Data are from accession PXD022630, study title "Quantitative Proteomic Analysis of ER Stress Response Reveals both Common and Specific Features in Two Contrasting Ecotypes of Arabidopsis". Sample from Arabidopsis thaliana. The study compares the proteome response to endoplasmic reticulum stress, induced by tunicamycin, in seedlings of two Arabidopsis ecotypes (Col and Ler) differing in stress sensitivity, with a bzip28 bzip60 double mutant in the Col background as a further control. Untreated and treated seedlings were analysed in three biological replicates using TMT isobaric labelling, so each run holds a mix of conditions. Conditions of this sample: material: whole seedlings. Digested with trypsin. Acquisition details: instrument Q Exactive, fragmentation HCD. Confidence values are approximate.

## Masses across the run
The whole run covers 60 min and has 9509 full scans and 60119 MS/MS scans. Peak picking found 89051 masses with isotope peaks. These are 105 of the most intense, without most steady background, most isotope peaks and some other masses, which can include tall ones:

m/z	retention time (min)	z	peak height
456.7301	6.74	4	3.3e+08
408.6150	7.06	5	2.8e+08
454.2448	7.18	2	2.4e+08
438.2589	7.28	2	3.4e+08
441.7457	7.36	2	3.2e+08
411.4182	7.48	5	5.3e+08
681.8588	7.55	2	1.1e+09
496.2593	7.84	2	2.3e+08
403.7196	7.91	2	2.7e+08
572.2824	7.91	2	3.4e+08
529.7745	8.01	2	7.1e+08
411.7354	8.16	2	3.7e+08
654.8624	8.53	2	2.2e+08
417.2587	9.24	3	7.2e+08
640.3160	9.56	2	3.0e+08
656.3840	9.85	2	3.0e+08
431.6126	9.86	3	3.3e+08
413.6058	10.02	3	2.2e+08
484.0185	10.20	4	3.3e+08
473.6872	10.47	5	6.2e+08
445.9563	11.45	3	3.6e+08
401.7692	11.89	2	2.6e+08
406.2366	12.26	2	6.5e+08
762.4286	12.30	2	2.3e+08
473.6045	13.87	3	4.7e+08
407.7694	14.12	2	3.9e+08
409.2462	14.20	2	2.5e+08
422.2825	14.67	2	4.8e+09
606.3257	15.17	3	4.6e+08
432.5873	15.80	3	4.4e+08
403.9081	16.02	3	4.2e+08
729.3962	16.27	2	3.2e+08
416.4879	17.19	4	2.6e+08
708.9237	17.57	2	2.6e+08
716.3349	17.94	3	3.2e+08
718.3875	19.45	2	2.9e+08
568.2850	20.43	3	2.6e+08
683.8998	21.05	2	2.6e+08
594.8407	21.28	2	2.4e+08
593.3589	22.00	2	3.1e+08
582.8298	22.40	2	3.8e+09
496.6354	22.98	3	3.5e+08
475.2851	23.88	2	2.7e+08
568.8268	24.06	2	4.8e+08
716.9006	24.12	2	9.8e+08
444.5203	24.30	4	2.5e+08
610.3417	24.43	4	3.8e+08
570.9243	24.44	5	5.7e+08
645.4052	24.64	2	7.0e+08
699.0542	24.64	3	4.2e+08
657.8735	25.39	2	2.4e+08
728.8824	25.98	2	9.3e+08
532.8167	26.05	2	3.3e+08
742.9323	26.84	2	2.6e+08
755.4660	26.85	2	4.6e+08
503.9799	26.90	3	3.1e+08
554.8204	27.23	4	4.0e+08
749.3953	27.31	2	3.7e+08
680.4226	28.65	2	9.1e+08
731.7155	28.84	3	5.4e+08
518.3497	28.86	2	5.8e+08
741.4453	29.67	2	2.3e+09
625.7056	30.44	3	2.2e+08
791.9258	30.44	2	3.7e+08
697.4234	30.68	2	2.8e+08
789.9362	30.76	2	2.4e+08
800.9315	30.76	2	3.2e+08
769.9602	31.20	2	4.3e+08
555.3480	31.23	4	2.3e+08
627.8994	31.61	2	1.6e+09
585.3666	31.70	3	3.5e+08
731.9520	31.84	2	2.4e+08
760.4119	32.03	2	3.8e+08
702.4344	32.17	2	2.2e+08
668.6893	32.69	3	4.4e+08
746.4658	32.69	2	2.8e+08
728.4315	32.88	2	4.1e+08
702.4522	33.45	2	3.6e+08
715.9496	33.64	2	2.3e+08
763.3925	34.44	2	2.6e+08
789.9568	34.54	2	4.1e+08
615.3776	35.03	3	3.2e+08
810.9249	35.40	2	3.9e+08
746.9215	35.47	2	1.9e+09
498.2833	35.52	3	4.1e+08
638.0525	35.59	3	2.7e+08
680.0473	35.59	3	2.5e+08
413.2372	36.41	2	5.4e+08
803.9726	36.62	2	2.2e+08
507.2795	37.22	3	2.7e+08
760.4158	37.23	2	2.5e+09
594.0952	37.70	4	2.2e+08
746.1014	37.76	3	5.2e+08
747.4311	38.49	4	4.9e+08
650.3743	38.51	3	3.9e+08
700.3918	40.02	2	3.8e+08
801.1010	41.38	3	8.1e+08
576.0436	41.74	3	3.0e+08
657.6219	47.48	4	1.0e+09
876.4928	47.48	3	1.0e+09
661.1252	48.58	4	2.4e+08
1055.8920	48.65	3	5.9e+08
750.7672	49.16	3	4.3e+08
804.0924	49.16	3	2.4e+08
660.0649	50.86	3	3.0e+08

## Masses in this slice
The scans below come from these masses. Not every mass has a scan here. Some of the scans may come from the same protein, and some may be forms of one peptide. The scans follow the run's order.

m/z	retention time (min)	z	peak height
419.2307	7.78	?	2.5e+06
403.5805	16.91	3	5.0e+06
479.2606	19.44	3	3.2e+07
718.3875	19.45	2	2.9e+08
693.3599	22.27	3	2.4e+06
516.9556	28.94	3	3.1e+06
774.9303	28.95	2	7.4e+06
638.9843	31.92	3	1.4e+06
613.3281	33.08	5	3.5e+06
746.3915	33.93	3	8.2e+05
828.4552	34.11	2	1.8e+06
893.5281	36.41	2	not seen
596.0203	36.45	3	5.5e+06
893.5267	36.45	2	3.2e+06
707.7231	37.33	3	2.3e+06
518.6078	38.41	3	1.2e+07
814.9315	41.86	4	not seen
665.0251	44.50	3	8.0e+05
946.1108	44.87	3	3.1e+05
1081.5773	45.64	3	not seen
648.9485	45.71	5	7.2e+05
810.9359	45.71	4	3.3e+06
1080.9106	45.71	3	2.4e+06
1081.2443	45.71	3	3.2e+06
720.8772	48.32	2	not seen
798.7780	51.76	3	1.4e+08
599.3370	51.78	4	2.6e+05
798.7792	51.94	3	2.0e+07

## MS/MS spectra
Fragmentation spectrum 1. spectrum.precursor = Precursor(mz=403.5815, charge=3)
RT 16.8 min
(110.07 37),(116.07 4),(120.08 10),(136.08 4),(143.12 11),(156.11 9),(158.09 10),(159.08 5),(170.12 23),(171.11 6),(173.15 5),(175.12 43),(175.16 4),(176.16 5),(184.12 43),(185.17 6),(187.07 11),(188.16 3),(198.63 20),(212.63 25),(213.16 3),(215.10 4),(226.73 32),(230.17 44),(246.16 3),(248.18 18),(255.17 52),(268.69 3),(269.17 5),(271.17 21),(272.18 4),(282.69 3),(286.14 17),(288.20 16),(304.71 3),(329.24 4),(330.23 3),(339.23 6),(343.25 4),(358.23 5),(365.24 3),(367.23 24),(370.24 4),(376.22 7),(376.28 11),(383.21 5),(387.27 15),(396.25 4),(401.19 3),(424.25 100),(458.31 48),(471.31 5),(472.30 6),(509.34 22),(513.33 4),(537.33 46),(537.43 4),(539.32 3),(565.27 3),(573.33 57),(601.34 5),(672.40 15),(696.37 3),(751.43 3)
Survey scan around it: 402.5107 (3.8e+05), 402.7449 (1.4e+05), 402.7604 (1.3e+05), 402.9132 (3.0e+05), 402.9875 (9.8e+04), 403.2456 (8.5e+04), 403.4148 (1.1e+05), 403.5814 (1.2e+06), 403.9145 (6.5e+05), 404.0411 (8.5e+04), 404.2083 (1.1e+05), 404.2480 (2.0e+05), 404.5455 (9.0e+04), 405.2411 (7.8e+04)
Assignments:
  110.07 imm H
  143.12 internal GL-28
  158.09 y1-17
  159.08 internal DA-28
  171.11 internal GL
  175.12 y1
  184.12 b1^2
  185.17 internal LV-28
  187.07 internal DA
  212.63 b2^2
  213.16 internal LV
  215.10 internal VD
  230.17 cleaved tag
  269.17 b3^2
  271.17 y2-17
  286.14 internal VDA
  288.20 y2
  339.23 a1
  367.23 b1
  370.24 y3-17
  376.22 b5^2
  387.27 y3
  396.25 a2
  424.25 b2
  458.31 y4
  509.34 a3
  537.33 b3
  573.33 y5
  672.40 y6
  751.43 b5
Hits:
1) (tmt)-HGLVDAVIR 99%
Protein: Uncharacterized protein F17J6.9 (F17J6.9, Q9C6Q0)

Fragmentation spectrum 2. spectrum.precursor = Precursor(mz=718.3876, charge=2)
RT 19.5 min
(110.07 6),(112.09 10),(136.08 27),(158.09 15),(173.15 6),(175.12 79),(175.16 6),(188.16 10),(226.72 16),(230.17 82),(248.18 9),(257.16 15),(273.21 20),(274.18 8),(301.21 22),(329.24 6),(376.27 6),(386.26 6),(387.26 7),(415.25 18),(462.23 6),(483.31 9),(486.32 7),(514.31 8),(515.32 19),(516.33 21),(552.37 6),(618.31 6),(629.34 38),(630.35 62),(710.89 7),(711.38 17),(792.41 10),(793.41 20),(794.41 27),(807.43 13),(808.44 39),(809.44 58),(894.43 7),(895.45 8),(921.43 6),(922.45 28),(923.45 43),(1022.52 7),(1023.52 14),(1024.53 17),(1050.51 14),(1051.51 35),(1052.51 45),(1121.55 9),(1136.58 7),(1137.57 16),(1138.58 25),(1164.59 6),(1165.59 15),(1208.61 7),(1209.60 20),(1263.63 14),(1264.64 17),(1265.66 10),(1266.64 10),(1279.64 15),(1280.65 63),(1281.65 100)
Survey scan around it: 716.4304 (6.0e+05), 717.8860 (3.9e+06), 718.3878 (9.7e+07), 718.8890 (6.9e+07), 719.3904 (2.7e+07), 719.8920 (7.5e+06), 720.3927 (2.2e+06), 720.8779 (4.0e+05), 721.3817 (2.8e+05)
Assignments:
  112.09 imm R-17
  136.08 imm Y
  158.09 y1-17
  175.12 y1
  230.17 cleaved tag
  257.16 y2-17
  273.21 a1
  274.18 y2
  301.21 b1
  387.26 y3
  415.25 b2
  486.32 a3
  514.31 b3
  515.32 y4
  629.34 b4
  792.41 b5
  807.43 y6
  921.43 b6
  922.45 y7
Hits:
1) (tmt)-ANVDYEQIVR 99%
Protein: S-adenosylmethionine synthase 4 (METK4, Q9LUT2)

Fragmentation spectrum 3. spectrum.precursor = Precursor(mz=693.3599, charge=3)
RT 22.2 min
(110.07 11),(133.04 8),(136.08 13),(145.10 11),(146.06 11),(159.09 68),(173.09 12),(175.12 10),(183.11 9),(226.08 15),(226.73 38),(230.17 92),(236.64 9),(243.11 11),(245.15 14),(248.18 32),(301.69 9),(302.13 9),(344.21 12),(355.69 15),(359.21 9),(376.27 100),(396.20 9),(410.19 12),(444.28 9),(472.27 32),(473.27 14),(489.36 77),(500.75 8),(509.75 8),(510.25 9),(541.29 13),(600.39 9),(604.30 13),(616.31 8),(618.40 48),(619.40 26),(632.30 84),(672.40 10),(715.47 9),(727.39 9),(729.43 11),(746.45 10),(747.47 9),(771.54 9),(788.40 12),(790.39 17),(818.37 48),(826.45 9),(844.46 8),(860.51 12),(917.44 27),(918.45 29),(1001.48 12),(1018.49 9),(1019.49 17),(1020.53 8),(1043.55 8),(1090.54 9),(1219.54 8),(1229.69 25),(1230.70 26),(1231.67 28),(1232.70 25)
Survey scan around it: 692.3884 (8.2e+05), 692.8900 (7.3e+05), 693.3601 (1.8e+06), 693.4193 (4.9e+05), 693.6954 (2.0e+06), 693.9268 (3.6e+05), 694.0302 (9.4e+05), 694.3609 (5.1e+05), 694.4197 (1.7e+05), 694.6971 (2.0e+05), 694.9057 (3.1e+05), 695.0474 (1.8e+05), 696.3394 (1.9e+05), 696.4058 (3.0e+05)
Assignments:
  133.04 imm C(cam)
  145.10 internal TA-28
  159.09 imm W
  173.09 internal TA
  230.17 cleaved tag
  243.11 internal NQ
  302.13 internal TAE
  344.21 b1
  376.27 y1
  444.28 a2
  472.27 b2
  489.36 y2
  600.39 y3-18
  604.30 a3
  618.40 y3
  619.40 y3 iso1
  632.30 b3
  729.43 y4-17
  746.45 y4
  747.47 y4 iso1
  790.39 a4
  818.37 b4
  860.51 y5
  917.44 b5
  918.45 b5 iso1
  1001.48 b6-17
  1018.49 b6
  1043.55 y7-17
Hits:
1) (tmt)-NQC(cam)WVTAENQELK(tmt) 99%
Protein: Mitochondrial ATP-independent inner membrane protease subunit 2 (IMP1B, Q84VZ6)

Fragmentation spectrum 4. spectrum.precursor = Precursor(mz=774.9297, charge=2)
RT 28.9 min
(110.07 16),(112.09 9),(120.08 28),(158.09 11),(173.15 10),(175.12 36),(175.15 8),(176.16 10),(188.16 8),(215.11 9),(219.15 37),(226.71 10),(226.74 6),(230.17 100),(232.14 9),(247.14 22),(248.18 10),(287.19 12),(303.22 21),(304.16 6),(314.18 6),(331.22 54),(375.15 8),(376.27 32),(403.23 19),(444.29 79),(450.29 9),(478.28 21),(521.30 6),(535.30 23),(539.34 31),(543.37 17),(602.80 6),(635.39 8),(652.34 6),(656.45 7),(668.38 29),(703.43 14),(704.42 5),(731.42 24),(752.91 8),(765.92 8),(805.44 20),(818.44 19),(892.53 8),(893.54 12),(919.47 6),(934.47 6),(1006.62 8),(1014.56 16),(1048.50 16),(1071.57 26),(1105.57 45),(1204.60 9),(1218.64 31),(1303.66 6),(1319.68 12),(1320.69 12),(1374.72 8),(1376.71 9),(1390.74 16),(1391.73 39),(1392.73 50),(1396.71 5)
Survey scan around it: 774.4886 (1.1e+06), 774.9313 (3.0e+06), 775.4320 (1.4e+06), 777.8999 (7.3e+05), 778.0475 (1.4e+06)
Assignments:
  112.09 imm R-17
  120.08 imm F
  158.09 y1-17
  175.12 y1
  215.11 y2-17
  230.17 cleaved tag
  232.14 y2
  303.22 a1
  314.18 y3-17
  331.22 b1
  375.15 internal STAD
  444.29 y4
  450.29 a2
  478.28 b2
  535.30 b3
  703.43 a5
  704.42 a5 iso1
  731.42 b5
  765.92 prec-18^2
  818.44 b6
  1014.56 y10
  1071.57 y11
  1105.57 b9
  1218.64 b10
  1374.72 b12
Hits:
1) (tmt)-TFGPVSTADIVGR 99%
Protein: Mitochondrial ATP-independent inner membrane protease subunit 2 (IMP1B, Q84VZ6)

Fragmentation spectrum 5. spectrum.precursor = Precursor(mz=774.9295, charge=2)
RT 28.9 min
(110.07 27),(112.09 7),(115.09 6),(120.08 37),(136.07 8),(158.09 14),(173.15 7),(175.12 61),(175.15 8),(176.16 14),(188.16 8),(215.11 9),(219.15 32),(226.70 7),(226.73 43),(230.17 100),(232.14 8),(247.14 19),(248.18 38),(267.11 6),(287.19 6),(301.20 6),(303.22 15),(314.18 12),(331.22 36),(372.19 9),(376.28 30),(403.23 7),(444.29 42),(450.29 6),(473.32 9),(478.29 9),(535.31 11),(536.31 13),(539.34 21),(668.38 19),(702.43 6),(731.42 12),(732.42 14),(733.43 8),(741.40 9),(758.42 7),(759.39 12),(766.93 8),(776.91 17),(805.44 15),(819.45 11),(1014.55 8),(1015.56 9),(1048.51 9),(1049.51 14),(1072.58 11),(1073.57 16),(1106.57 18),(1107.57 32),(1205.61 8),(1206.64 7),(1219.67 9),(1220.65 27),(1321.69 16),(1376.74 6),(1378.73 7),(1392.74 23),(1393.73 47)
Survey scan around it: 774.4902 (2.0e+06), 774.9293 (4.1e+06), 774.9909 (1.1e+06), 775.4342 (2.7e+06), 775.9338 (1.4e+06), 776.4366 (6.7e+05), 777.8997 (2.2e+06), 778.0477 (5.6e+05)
Same precursor as scan 4 and at about the same time. The peaks in common include scan 4's b1, b2, b3, b5, y1, y2, y4 and y10.
Assignments:
  112.09 imm R-17
  120.08 imm F
  158.09 y1-17
  175.12 y1
  215.11 y2-17
  230.17 cleaved tag
  232.14 y2
  303.22 a1
  314.18 y3-17
  331.22 b1
  444.29 y4
  450.29 a2
  478.29 b2
  535.31 b3
  731.42 b5
  1014.55 y10
  1015.56 y10 iso1
Hits:
1) (tmt)-TFGPVSTADIVGR 99%
Protein: Mitochondrial ATP-independent inner membrane protease subunit 2 (IMP1B, Q84VZ6)

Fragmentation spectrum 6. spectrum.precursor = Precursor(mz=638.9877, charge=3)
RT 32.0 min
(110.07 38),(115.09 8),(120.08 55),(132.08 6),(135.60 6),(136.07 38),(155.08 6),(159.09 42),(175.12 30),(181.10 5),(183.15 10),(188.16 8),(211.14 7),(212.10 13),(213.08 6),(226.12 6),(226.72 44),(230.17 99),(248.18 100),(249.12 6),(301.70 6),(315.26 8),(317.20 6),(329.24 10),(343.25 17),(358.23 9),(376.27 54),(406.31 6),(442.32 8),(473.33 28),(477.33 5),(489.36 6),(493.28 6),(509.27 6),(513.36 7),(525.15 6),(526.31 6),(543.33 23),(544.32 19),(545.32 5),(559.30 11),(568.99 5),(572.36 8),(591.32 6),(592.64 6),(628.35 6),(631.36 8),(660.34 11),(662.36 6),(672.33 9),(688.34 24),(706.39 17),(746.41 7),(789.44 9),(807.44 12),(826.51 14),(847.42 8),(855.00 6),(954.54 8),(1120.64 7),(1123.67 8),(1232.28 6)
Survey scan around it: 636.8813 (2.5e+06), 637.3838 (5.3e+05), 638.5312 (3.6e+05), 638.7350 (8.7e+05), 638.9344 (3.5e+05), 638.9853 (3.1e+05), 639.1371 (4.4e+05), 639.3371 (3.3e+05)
Assignments:
  120.08 imm F
  136.07 imm Y
  159.09 imm W
  175.12 y1
  230.17 cleaved tag
  358.23 b1
  526.31 y5-17
  543.33 y5
  559.30 b4
  688.34 b5
  706.39 y6
  789.44 y7-18
  807.44 y7
Hits:
1) (tmt)-QGGSEWSFTYPTGLR 99%
Protein: Beta-glucosidase 26, peroxisomal (BGLU26, O64883)

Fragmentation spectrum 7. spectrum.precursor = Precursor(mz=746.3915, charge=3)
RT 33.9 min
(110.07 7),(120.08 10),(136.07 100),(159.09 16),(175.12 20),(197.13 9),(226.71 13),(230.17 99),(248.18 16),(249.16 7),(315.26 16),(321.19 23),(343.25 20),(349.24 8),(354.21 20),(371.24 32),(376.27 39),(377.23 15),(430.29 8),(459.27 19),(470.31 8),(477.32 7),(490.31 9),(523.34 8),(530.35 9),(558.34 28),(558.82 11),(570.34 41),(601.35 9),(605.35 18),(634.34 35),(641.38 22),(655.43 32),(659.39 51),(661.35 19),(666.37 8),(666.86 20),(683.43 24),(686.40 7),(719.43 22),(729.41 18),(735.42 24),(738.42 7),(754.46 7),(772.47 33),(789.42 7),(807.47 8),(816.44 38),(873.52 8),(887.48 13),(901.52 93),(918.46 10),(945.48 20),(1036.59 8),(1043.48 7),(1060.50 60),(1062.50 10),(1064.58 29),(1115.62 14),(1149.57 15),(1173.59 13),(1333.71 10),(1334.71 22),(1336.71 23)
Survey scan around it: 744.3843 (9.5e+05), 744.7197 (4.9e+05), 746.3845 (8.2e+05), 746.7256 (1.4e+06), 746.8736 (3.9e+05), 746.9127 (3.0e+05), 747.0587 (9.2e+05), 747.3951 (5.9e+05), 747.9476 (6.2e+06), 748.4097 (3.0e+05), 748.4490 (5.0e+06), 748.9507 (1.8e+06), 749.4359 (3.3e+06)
Assignments:
  136.07 imm Y
  175.12 y1
  197.13 internal VP
  230.17 cleaved tag
  354.21 y3-17
  371.24 y3
  459.27 b2
  470.31 y4
  530.35 a3
  558.34 b3
  601.35 y5
  641.38 b4-18
  659.39 b4
  729.41 y7
  754.46 b5-18
  772.47 b5
  816.44 y8
  873.52 a6
  901.52 b6
  945.48 y9
  1036.59 a7
  1043.48 y10-17
  1060.50 y10
  1064.58 b7
  1173.59 y11
Hits:
1) (tmt)-TQVTIEYIN(deam)ESGAMVPVR 99%
Protein: S-adenosylmethionine synthase 4 (METK4, Q9LUT2)

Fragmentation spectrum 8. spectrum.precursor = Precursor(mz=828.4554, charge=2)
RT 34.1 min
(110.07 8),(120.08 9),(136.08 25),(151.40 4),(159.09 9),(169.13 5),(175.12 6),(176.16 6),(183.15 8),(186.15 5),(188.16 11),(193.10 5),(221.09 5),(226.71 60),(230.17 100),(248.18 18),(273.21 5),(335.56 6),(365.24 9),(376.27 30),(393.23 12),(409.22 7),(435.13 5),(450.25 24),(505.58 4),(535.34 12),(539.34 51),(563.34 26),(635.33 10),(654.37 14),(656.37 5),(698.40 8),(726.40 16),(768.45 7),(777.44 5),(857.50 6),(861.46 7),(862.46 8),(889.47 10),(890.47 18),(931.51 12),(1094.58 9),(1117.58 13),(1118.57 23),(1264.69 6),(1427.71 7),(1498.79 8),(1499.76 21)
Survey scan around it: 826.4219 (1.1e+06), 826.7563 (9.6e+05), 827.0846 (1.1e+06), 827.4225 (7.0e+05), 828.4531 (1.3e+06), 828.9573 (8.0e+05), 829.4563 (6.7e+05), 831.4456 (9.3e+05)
Assignments:
  136.08 imm Y
  230.17 cleaved tag
  365.24 a1
  376.27 y1
  393.23 b1
  450.25 b2
  535.34 a3
  539.34 y2
  563.34 b3
  654.37 y3
  698.40 a4
  726.40 b4
  861.46 a5
  862.46 a5 iso1
  889.47 b5
  1117.58 b7
Hits:
1) (tmt)-YGLYYIDYK(tmt) 99%
Protein: Beta-glucosidase 26, peroxisomal (BGLU26, O64883)

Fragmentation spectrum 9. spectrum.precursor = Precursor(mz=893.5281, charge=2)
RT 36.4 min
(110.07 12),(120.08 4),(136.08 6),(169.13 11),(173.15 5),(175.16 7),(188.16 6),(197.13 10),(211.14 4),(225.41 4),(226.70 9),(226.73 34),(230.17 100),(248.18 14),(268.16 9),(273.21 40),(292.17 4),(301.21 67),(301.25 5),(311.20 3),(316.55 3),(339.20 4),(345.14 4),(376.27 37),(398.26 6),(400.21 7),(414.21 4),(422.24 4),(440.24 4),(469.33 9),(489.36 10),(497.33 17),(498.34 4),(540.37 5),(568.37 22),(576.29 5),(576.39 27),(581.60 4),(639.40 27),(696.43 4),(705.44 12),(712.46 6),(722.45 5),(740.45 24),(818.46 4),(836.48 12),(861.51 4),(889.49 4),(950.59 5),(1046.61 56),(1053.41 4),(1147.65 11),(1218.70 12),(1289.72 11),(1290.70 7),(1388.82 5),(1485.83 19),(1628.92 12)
Assignments:
  169.13 internal PV-28
  197.13 internal PV
  211.14 internal PL
  230.17 cleaved tag
  268.16 internal PVA
  273.21 a1
  301.21 b1
  339.20 internal PVAA
  376.27 y1
  398.26 b2
  440.24 internal PVAAT
  469.33 a3
  489.36 y2
  497.33 b3
  540.37 a4
  568.37 b4
  576.39 y3
  639.40 b5
  705.44 y4
  712.46 a6
  722.45 b6-18
  740.45 b6
  818.46 y5-18
  836.48 y5
  950.59 b8
  1046.61 y7
  1147.65 y8
  1218.70 y9
  1289.72 y10
  1485.83 y12
Hits:
1) (tmt)-APVAATPLMESLK(tmt) 99%
Protein: Uncharacterized protein (At2g37400, A0A5S9X4W7)

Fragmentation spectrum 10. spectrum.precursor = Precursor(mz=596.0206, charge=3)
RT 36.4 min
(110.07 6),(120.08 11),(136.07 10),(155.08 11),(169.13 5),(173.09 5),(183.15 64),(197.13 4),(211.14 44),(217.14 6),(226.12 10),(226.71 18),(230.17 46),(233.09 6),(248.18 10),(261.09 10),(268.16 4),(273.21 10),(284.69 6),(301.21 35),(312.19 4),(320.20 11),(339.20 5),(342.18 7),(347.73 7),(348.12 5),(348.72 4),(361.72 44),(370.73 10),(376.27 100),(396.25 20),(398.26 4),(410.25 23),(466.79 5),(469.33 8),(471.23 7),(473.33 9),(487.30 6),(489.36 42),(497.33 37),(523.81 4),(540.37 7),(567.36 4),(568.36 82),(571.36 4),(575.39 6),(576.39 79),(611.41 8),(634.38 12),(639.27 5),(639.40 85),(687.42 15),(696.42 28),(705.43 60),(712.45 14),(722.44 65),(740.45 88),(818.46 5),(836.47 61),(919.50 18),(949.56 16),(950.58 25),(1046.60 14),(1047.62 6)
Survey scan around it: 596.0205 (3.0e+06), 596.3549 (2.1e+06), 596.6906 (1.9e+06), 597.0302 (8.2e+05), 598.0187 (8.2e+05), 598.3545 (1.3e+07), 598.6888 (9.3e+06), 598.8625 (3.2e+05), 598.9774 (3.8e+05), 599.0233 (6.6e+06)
The same neutral mass as scan 9, at another charge and at about the same time. Recurring here: scan 9's b6, b8, y1, y2, y3, y4, y5 and y7.
Assignments:
  155.08 internal AT-18
  169.13 internal PV-28
  173.09 internal AT
  183.15 internal PL-28
  197.13 internal PV
  211.14 internal PL
  230.17 cleaved tag
  233.09 internal ME-28
  261.09 internal ME
  268.16 internal PVA
  273.21 a1
  301.21 b1
  312.19 internal TPL
  339.20 internal PVAA
  342.18 internal PLM
  348.12 internal MES
  376.27 y1
  398.26 b2
  469.33 a3
  471.23 internal PLME
  489.36 y2
  497.33 b3
  523.81 y7^2
  540.37 a4
  568.36 b4
  576.39 y3
  611.41 a5
  639.40 b5
  687.42 y4-18
  705.43 y4
  712.45 a6
  722.44 b6-18
  740.45 b6
  818.46 y5-18
  836.47 y5
  949.56 y6
  950.58 b8
  1046.60 y7
  1047.62 y7 iso1
Hits:
1) (tmt)-APVAATPLMESLK(tmt) 99%
Protein: Uncharacterized protein (At2g37400, A0A5S9X4W7)

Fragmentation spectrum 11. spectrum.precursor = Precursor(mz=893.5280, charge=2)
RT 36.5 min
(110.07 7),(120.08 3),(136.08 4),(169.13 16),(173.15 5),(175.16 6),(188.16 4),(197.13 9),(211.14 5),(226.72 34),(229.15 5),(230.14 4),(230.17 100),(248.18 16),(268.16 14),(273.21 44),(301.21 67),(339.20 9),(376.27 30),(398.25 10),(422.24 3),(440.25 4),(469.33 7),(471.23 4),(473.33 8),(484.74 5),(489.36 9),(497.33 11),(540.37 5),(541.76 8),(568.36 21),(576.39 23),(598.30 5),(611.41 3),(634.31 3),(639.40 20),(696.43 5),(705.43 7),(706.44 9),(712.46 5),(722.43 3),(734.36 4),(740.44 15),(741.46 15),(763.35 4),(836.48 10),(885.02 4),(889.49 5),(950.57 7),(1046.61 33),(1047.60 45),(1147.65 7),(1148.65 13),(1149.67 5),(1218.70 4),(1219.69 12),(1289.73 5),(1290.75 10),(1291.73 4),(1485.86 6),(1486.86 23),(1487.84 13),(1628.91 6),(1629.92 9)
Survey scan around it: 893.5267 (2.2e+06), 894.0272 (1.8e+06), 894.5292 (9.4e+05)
The same precursor as scan 9 and at about the same time. Shared peaks include that scan's y2, y3, y4, y5, y7, y8, y9 and y10.
Assignments:
  169.13 internal PV-28
  197.13 internal PV
  211.14 internal PL
  230.17 cleaved tag
  268.16 internal PVA
  273.21 a1
  301.21 b1
  339.20 internal PVAA
  376.27 y1
  398.25 b2
  440.25 internal PVAAT
  469.33 a3
  471.23 internal PLME
  489.36 y2
  497.33 b3
  540.37 a4
  568.36 b4
  576.39 y3
  611.41 a5
  639.40 b5
  705.43 y4
  712.46 a6
  722.43 b6-18
  740.44 b6
  836.48 y5
  885.02 prec-17^2
  950.57 b8
  1046.61 y7
  1147.65 y8
  1218.70 y9
  1289.73 y10
Hits:
1) (tmt)-APVAATPLMESLK(tmt) 99%
Protein: Uncharacterized protein (At2g37400, A0A5S9X4W7)

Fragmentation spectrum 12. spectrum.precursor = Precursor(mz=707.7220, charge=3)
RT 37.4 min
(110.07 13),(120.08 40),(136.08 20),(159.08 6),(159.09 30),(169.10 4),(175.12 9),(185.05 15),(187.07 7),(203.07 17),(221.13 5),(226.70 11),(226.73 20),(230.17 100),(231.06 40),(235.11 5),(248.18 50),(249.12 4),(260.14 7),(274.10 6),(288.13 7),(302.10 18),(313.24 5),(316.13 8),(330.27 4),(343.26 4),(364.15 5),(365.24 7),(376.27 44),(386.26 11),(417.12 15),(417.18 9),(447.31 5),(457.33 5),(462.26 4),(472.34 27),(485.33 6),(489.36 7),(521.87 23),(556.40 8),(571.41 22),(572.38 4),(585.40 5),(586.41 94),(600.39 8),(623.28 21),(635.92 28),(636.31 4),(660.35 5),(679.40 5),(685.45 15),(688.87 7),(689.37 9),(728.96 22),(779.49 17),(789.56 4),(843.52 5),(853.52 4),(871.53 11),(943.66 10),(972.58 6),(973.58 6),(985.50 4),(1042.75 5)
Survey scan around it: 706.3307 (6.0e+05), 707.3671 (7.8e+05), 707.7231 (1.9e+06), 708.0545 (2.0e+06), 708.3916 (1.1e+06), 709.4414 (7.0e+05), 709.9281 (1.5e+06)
Assignments:
  120.08 imm F
  159.08 internal DA-28
  159.09 imm W
  187.07 internal DA
  203.07 a2
  221.13 internal FT-28
  230.17 cleaved tag
  231.06 b2
  249.12 internal FT
  260.14 internal TW-28
  274.10 a3
  288.13 internal TW
  302.10 b3
  316.13 internal WE
  364.15 internal DFT
  376.27 y1
  417.12 b4
  417.18 internal TWE
  457.33 internal VK(tmt)
  472.34 y4^2
  489.36 y2
  521.87 y5^2
  556.40 internal VVK(tmt)
  571.41 y6^2
  586.41 y3
  635.92 y7^2
  685.45 internal EVVK(tmt)
  728.96 y8^2
  779.49 y9^2
  943.66 y4
Hits:
1) DDADFTWEVVK(tmt)PLK(tmt) 99%
Protein: S-adenosylmethionine synthase 4 (METK4, Q9LUT2)

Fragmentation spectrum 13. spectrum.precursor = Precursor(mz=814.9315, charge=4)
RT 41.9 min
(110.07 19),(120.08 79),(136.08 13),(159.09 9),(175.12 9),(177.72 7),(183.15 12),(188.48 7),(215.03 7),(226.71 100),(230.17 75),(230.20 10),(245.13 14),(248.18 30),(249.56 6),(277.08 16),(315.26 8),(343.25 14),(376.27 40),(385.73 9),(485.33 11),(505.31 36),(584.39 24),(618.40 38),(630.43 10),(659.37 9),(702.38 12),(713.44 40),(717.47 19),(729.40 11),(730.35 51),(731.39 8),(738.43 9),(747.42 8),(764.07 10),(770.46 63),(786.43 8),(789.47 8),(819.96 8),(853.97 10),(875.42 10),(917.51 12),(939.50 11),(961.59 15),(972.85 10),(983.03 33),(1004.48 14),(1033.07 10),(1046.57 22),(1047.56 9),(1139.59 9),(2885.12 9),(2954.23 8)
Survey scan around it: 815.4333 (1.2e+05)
Assignments:
  120.08 imm F
  230.17 cleaved tag
  245.13 internal PF
  277.08 internal EM(ox)
  315.26 a1
  343.25 b1
  376.27 y1
  485.33 b3
  505.31 y2
  584.39 b4
  618.40 y3
  713.44 b5
  717.47 y4
  770.46 b6
  917.51 b7
  939.50 y12^2
  961.59 y6
  983.03 y13^2
  1046.57 b8
  1047.56 b8 iso1
Hits:
1) (tmt)-LAAVEGFEM(ox)VSGDEK(tmt)EEPFVLEK(tmt) 99%
Protein: Mitochondrial ATP-independent inner membrane protease subunit 2 (IMP1B, Q84VZ6)

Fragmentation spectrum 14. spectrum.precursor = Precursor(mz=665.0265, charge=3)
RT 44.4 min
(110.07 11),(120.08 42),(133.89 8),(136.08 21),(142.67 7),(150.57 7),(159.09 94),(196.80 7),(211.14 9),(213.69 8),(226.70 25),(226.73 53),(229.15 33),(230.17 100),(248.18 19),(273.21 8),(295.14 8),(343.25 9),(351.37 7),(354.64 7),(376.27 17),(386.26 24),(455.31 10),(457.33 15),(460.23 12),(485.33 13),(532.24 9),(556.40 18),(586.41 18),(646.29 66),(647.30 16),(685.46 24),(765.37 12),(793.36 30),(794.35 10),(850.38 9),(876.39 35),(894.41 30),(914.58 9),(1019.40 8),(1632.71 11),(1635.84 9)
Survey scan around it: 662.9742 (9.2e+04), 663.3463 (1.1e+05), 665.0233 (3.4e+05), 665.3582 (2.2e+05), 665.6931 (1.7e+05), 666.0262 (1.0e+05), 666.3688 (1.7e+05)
Assignments:
  120.08 imm F
  159.09 imm W
  211.14 y2-18
  229.15 y2
  230.17 cleaved tag
  343.25 y4^2
  455.31 internal K(tmt)P
  457.33 internal VK(tmt)
  460.23 b2
  556.40 internal VVK(tmt)
  586.41 y3
  646.29 b4
  647.30 b4 iso1
  765.37 a5
  793.36 b5
  876.39 b6-18
  894.41 b6
Hits:
1) (tmt)-DDADFTWEVVK(tmt)PL 99%
Protein: S-adenosylmethionine synthase 4 (METK4, Q9LUT2)

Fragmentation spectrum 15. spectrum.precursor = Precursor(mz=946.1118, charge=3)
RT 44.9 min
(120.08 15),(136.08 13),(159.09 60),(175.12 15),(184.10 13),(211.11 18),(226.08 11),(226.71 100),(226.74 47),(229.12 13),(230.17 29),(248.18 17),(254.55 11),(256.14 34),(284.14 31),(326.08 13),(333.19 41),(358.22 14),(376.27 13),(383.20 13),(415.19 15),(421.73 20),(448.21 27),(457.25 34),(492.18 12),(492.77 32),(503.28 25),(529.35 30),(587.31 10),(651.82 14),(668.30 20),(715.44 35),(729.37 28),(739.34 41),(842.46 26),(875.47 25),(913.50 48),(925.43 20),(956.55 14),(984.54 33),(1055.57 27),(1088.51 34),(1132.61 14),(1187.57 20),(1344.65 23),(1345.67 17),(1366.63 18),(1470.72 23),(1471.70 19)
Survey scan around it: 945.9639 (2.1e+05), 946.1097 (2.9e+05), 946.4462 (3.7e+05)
Assignments:
  136.08 imm Y
  159.09 imm W
  175.12 y1
  230.17 cleaved tag
  333.19 y3
  383.20 internal PWV
  448.21 y4
  492.18 internal TM(ox)NE
  529.35 b3
  668.30 y6
  715.44 b4
  739.34 y7
  875.47 b5
  925.43 y9
  1088.51 y10
  1187.57 y11
  1366.63 b9
  1470.72 y13
  1471.70 y13 iso1
Hits:
1) (tmt)-VSLWC(cam)TM(ox)NEPWVYSVAGYDTGR 99%
Protein: Beta-glucosidase 26, peroxisomal (BGLU26, O64883)

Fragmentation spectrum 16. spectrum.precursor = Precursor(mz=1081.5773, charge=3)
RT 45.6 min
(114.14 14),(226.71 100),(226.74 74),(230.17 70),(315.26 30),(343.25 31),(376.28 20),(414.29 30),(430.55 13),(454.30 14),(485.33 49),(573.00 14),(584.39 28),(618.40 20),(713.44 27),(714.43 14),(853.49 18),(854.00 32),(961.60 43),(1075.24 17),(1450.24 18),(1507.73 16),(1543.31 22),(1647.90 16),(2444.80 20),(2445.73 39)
Assignments:
  230.17 cleaved tag
  315.26 a1
  343.25 b1
  376.28 y1
  414.29 b2
  485.33 b3
  584.39 b4
  618.40 y3
  713.44 b5
  853.49 y10^2
  854.00 y10^2 iso1
  961.60 y6
  1075.24 prec-17^3
Hits:
1) (tmt)-LAAVEGFEMVSGDEK(tmt)EEPFVLEK(tmt) picked at isotope +2 90%
Protein: Mitochondrial ATP-independent inner membrane protease subunit 2 (IMP1B, Q84VZ6)

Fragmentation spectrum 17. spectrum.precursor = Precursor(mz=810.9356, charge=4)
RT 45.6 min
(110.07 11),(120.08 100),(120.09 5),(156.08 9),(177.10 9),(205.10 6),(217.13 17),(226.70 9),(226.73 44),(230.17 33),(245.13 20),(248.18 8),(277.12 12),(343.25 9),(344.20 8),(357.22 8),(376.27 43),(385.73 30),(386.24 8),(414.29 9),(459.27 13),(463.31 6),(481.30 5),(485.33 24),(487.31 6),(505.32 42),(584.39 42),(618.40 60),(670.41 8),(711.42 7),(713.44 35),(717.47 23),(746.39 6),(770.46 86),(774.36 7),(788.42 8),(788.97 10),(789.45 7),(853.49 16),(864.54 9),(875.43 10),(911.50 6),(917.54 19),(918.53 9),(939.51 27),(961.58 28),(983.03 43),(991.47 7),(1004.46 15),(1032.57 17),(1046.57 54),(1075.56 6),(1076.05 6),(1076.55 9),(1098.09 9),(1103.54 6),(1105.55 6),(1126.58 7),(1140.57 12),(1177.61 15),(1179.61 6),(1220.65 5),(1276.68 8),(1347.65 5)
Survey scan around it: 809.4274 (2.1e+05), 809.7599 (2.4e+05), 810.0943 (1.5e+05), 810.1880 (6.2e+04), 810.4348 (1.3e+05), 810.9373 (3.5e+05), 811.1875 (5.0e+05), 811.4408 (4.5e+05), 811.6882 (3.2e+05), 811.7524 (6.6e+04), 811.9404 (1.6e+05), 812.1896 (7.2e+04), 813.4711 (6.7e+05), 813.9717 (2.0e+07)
Compared with scan 13, this peptide measures about 15.98 Da lighter. Recurring here: that scan's b6, b8, y1, y2, y3, y4, y12^2 and y13^2.
Assignments:
  120.08 imm F
  177.10 internal GF-28
  205.10 internal GF
  217.13 internal PF-28
  230.17 cleaved tag
  245.13 internal PF
  277.12 internal FE
  343.25 b1
  344.20 internal PFV
  376.27 y1
  414.29 b2
  481.30 y6^2
  485.33 b3
  487.31 y2-18
  505.32 y2
  584.39 b4
  618.40 y3
  713.44 b5
  717.47 y4
  770.46 b6
  788.97 y9^2
  853.49 y10^2
  864.54 y5
  939.51 y12^2
  983.03 y13^2
  1032.57 y14^2
  1046.57 b8
  1076.05 b16^2
  1076.55 b16^2 iso1
  1098.09 y15^2
  1140.57 b17^2
  1177.61 b9
  1276.68 b10
Hits:
1) (tmt)-LAAVEGFEMVSGDEK(tmt)EEPFVLEK(tmt) 99%
Protein: Mitochondrial ATP-independent inner membrane protease subunit 2 (IMP1B, Q84VZ6)

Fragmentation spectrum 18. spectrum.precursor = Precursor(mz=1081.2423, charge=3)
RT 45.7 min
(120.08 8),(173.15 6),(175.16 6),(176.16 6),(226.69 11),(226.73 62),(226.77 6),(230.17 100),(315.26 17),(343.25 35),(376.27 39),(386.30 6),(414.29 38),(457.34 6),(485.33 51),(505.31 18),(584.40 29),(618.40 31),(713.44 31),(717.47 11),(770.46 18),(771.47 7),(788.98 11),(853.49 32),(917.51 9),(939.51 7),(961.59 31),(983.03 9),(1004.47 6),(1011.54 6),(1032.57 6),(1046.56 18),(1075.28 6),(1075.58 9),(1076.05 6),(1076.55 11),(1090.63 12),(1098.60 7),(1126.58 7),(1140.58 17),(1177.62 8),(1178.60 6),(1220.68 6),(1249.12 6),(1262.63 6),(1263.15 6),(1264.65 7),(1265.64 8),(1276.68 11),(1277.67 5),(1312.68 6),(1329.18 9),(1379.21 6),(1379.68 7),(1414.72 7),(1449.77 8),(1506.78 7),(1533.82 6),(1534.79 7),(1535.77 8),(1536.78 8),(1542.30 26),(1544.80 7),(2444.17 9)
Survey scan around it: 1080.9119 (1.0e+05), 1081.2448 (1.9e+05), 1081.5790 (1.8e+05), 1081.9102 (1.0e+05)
Assignments:
  120.08 imm F
  230.17 cleaved tag
  315.26 a1
  343.25 b1
  376.27 y1
  386.30 a2
  414.29 b2
  457.34 a3
  485.33 b3
  505.31 y2
  584.40 b4
  618.40 y3
  713.44 b5
  717.47 y4
  770.46 b6
  771.47 b6 iso1
  788.98 y9^2
  853.49 y10^2
  939.51 y12^2
  961.59 y6
  983.03 y13^2
  1011.54 b15^2
  1032.57 y14^2
  1046.56 b8
  1076.05 b16^2
  1076.55 b16^2 iso1
  1090.63 y7
  1140.58 b17^2
  1177.62 b9
  1262.63 b19^2
  1263.15 b19^2 iso1
  1264.65 y18^2
  1276.68 b10
  1277.67 b10 iso1
  1329.18 y19^2
  1449.77 y22^2
  1535.77 b13
  1536.78 b13 iso1
Hits:
1) (tmt)-LAAVEGFEMVSGDEK(tmt)EEPFVLEK(tmt) picked at isotope +1 99%
Protein: Mitochondrial ATP-independent inner membrane protease subunit 2 (IMP1B, Q84VZ6)

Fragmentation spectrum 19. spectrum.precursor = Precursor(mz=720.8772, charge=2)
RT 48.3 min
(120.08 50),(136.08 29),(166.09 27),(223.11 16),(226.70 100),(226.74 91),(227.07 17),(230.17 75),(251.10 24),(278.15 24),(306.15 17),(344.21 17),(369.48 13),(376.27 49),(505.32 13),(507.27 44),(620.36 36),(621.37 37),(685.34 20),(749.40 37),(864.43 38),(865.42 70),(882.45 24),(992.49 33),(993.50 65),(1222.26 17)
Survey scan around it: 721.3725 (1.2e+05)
Assignments:
  120.08 imm F
  136.08 imm Y
  166.09 y1
  223.11 y2
  230.17 cleaved tag
  344.21 b1
  507.27 b2
  620.36 b3
  749.40 b4
  864.43 b5
  992.49 b6
Hits:
1) (tmt)-NYLEDQLLGF 99%
Protein: Uncharacterized protein F17J6.9 (F17J6.9, Q9C6Q0)

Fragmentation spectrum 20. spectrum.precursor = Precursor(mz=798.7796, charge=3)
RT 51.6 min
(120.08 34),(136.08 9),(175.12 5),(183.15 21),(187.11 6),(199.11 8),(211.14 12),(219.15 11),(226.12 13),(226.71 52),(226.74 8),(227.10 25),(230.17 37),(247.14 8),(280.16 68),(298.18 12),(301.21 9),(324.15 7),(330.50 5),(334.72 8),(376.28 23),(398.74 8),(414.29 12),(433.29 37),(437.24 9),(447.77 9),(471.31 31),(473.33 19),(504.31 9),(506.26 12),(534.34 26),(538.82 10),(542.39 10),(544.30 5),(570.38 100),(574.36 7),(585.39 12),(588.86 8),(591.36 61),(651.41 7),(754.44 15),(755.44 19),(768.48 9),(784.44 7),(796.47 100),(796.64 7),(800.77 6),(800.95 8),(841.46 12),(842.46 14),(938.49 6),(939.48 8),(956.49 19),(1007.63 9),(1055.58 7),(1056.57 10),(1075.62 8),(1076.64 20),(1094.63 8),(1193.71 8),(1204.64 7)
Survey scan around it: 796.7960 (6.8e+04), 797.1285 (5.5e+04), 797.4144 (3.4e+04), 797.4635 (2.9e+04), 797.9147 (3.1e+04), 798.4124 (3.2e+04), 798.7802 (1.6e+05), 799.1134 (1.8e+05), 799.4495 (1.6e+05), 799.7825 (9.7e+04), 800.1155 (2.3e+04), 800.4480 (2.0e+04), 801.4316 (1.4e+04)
Assignments:
  120.08 imm F
  136.08 imm Y
  183.15 internal PL-28
  187.11 internal SV
  199.11 internal PE-28
  211.14 internal PL
  219.15 internal VF-28
  227.10 internal PE
  230.17 cleaved tag
  247.14 internal VF
  280.16 internal PLS-18
  298.18 internal PLS
  301.21 b1
  324.15 internal PEP
  376.28 y1
  414.29 b2
  433.29 y2
  437.24 internal PEPL
  471.31 b3
  534.34 y3
  542.39 a4
  570.38 b4
  591.36 y4
  754.44 y5
  768.48 a6
  796.47 b6
  841.46 y6
  938.49 y7-18
  939.48 y7-18 iso1
  956.49 y7
  1075.62 b9-18
Hits:
1) (tmt)-AIGVPEPLSVFVDSYGTGK(tmt) 99%
Protein: S-adenosylmethionine synthase 4 (METK4, Q9LUT2)

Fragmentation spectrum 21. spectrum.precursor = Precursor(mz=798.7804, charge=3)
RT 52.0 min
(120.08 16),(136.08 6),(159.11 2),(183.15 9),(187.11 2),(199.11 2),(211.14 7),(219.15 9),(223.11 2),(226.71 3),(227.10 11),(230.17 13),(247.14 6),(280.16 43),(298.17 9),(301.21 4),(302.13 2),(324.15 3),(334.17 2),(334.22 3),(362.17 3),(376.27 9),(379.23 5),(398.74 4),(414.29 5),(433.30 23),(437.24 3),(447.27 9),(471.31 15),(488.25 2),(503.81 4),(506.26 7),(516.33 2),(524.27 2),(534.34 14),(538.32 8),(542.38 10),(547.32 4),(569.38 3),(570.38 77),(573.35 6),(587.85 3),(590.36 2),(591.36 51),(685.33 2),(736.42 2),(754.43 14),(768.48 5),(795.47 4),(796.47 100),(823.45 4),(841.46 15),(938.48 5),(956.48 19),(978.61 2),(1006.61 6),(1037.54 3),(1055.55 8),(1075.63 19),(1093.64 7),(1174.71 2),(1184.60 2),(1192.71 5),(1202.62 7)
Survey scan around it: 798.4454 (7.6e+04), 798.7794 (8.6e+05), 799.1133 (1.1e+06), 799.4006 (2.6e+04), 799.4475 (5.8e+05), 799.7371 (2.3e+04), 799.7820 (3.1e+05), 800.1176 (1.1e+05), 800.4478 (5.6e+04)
Same precursor as scan 20 and at about the same time. Shared peaks include that scan's b6, y1, y2, y3, y4, y5, y6 and y7.
Assignments:
  120.08 imm F
  136.08 imm Y
  159.11 internal SV-28
  183.15 internal PL-28
  187.11 internal SV
  199.11 internal PE-28
  211.14 internal PL
  219.15 internal VF-28
  227.10 internal PE
  230.17 cleaved tag
  247.14 internal VF
  280.16 internal PLS-18
  298.17 internal PLS
  301.21 b1
  302.13 internal VDS
  324.15 internal PEP
  334.17 internal SVF
  362.17 internal FVD
  376.27 y1
  414.29 b2
  433.30 y2
  437.24 internal PEPL
  471.31 b3
  516.33 y3-18
  524.27 internal PEPLS
  534.34 y3
  542.38 a4
  570.38 b4
  573.35 y4-18
  591.36 y4
  736.42 y5-18
  754.43 y5
  768.48 a6
  796.47 b6
  823.45 y6-18
  841.46 y6
  938.48 y7-18
  956.48 y7
  978.61 a8
  1006.61 b8
  1037.54 y8-18
  1055.55 y8
  1075.63 b9-18
  1093.64 b9
  1174.71 b10-18
  1184.60 y9-18
  1192.71 b10
  1202.62 y9
Hits:
1) (tmt)-AIGVPEPLSVFVDSYGTGK(tmt) 99%
Protein: S-adenosylmethionine synthase 4 (METK4, Q9LUT2)

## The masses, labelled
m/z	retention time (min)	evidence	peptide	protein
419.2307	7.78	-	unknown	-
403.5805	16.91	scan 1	(tmt)-HGLVDAVIR	F17J6.9
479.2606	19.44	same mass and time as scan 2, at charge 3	(tmt)-ANVDYEQIVR	METK4
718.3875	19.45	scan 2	(tmt)-ANVDYEQIVR	METK4
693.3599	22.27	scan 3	(tmt)-NQC(cam)WVTAENQELK(tmt)	IMP1B
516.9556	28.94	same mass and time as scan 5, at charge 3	(tmt)-TFGPVSTADIVGR	IMP1B
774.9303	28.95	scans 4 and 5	(tmt)-TFGPVSTADIVGR	IMP1B
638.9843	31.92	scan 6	(tmt)-QGGSEWSFTYPTGLR	BGLU26
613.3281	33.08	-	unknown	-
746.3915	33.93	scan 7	(tmt)-TQVTIEYIN(deam)ESGAMVPVR	METK4
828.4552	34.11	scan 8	(tmt)-YGLYYIDYK(tmt)	BGLU26
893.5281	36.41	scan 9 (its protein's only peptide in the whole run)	(tmt)-APVAATPLMESLK(tmt)	Uncharacterized protein (A0A5S9X4W7) (rests on one peptide)
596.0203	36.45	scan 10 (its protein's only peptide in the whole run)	(tmt)-APVAATPLMESLK(tmt)	Uncharacterized protein (A0A5S9X4W7) (rests on one peptide)
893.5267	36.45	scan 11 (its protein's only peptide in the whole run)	(tmt)-APVAATPLMESLK(tmt)	Uncharacterized protein (A0A5S9X4W7) (rests on one peptide)
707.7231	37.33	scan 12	DDADFTWEVVK(tmt)PLK(tmt)	METK4
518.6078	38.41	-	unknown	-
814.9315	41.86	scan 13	(tmt)-LAAVEGFEM(ox)VSGDEK(tmt)EEPFVLEK(tmt)	IMP1B
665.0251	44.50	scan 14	(tmt)-DDADFTWEVVK(tmt)PL	METK4
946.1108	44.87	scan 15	(tmt)-VSLWC(cam)TM(ox)NEPWVYSVAGYDTGR	BGLU26
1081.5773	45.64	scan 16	(tmt)-LAAVEGFEMVSGDEK(tmt)EEPFVLEK(tmt) picked at isotope +2	IMP1B
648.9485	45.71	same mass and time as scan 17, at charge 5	(tmt)-LAAVEGFEMVSGDEK(tmt)EEPFVLEK(tmt)	IMP1B
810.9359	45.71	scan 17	(tmt)-LAAVEGFEMVSGDEK(tmt)EEPFVLEK(tmt)	IMP1B
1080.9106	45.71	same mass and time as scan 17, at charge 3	(tmt)-LAAVEGFEMVSGDEK(tmt)EEPFVLEK(tmt)	IMP1B
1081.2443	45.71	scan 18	(tmt)-LAAVEGFEMVSGDEK(tmt)EEPFVLEK(tmt) picked at isotope +1	IMP1B
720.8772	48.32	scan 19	(tmt)-NYLEDQLLGF	F17J6.9
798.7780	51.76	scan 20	(tmt)-AIGVPEPLSVFVDSYGTGK(tmt)	METK4
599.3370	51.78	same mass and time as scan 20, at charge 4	(tmt)-AIGVPEPLSVFVDSYGTGK(tmt)	METK4
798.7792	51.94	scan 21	(tmt)-AIGVPEPLSVFVDSYGTGK(tmt)	METK4

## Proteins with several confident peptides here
- Scans 1 and 19: 2 peptides of Uncharacterized protein F17J6.9 (F17J6.9, Q9C6Q0). These scans cover residues 179-187 and 404-413 of its 675 residues.
- Scans 2, 7, 12, 14, 20 and 21: 5 peptides of S-adenosylmethionine synthase 4 (METK4, Q9LUT2). These scans cover residues 61-70, 170-187, 309-327 and 374-387 of its 393 residues.
- Scans 3, 4, 5, 13, 16, 17 and 18: 3 peptides of Mitochondrial ATP-independent inner membrane protease subunit 2 (IMP1B, Q84VZ6). These scans cover residues 106-141 and 150-162 of its 205 residues.
- Scans 6, 8 and 15: 3 peptides of Beta-glucosidase 26, peroxisomal (BGLU26, O64883). These scans cover residues 175-196, 365-379 and 466-474 of its 560 residues.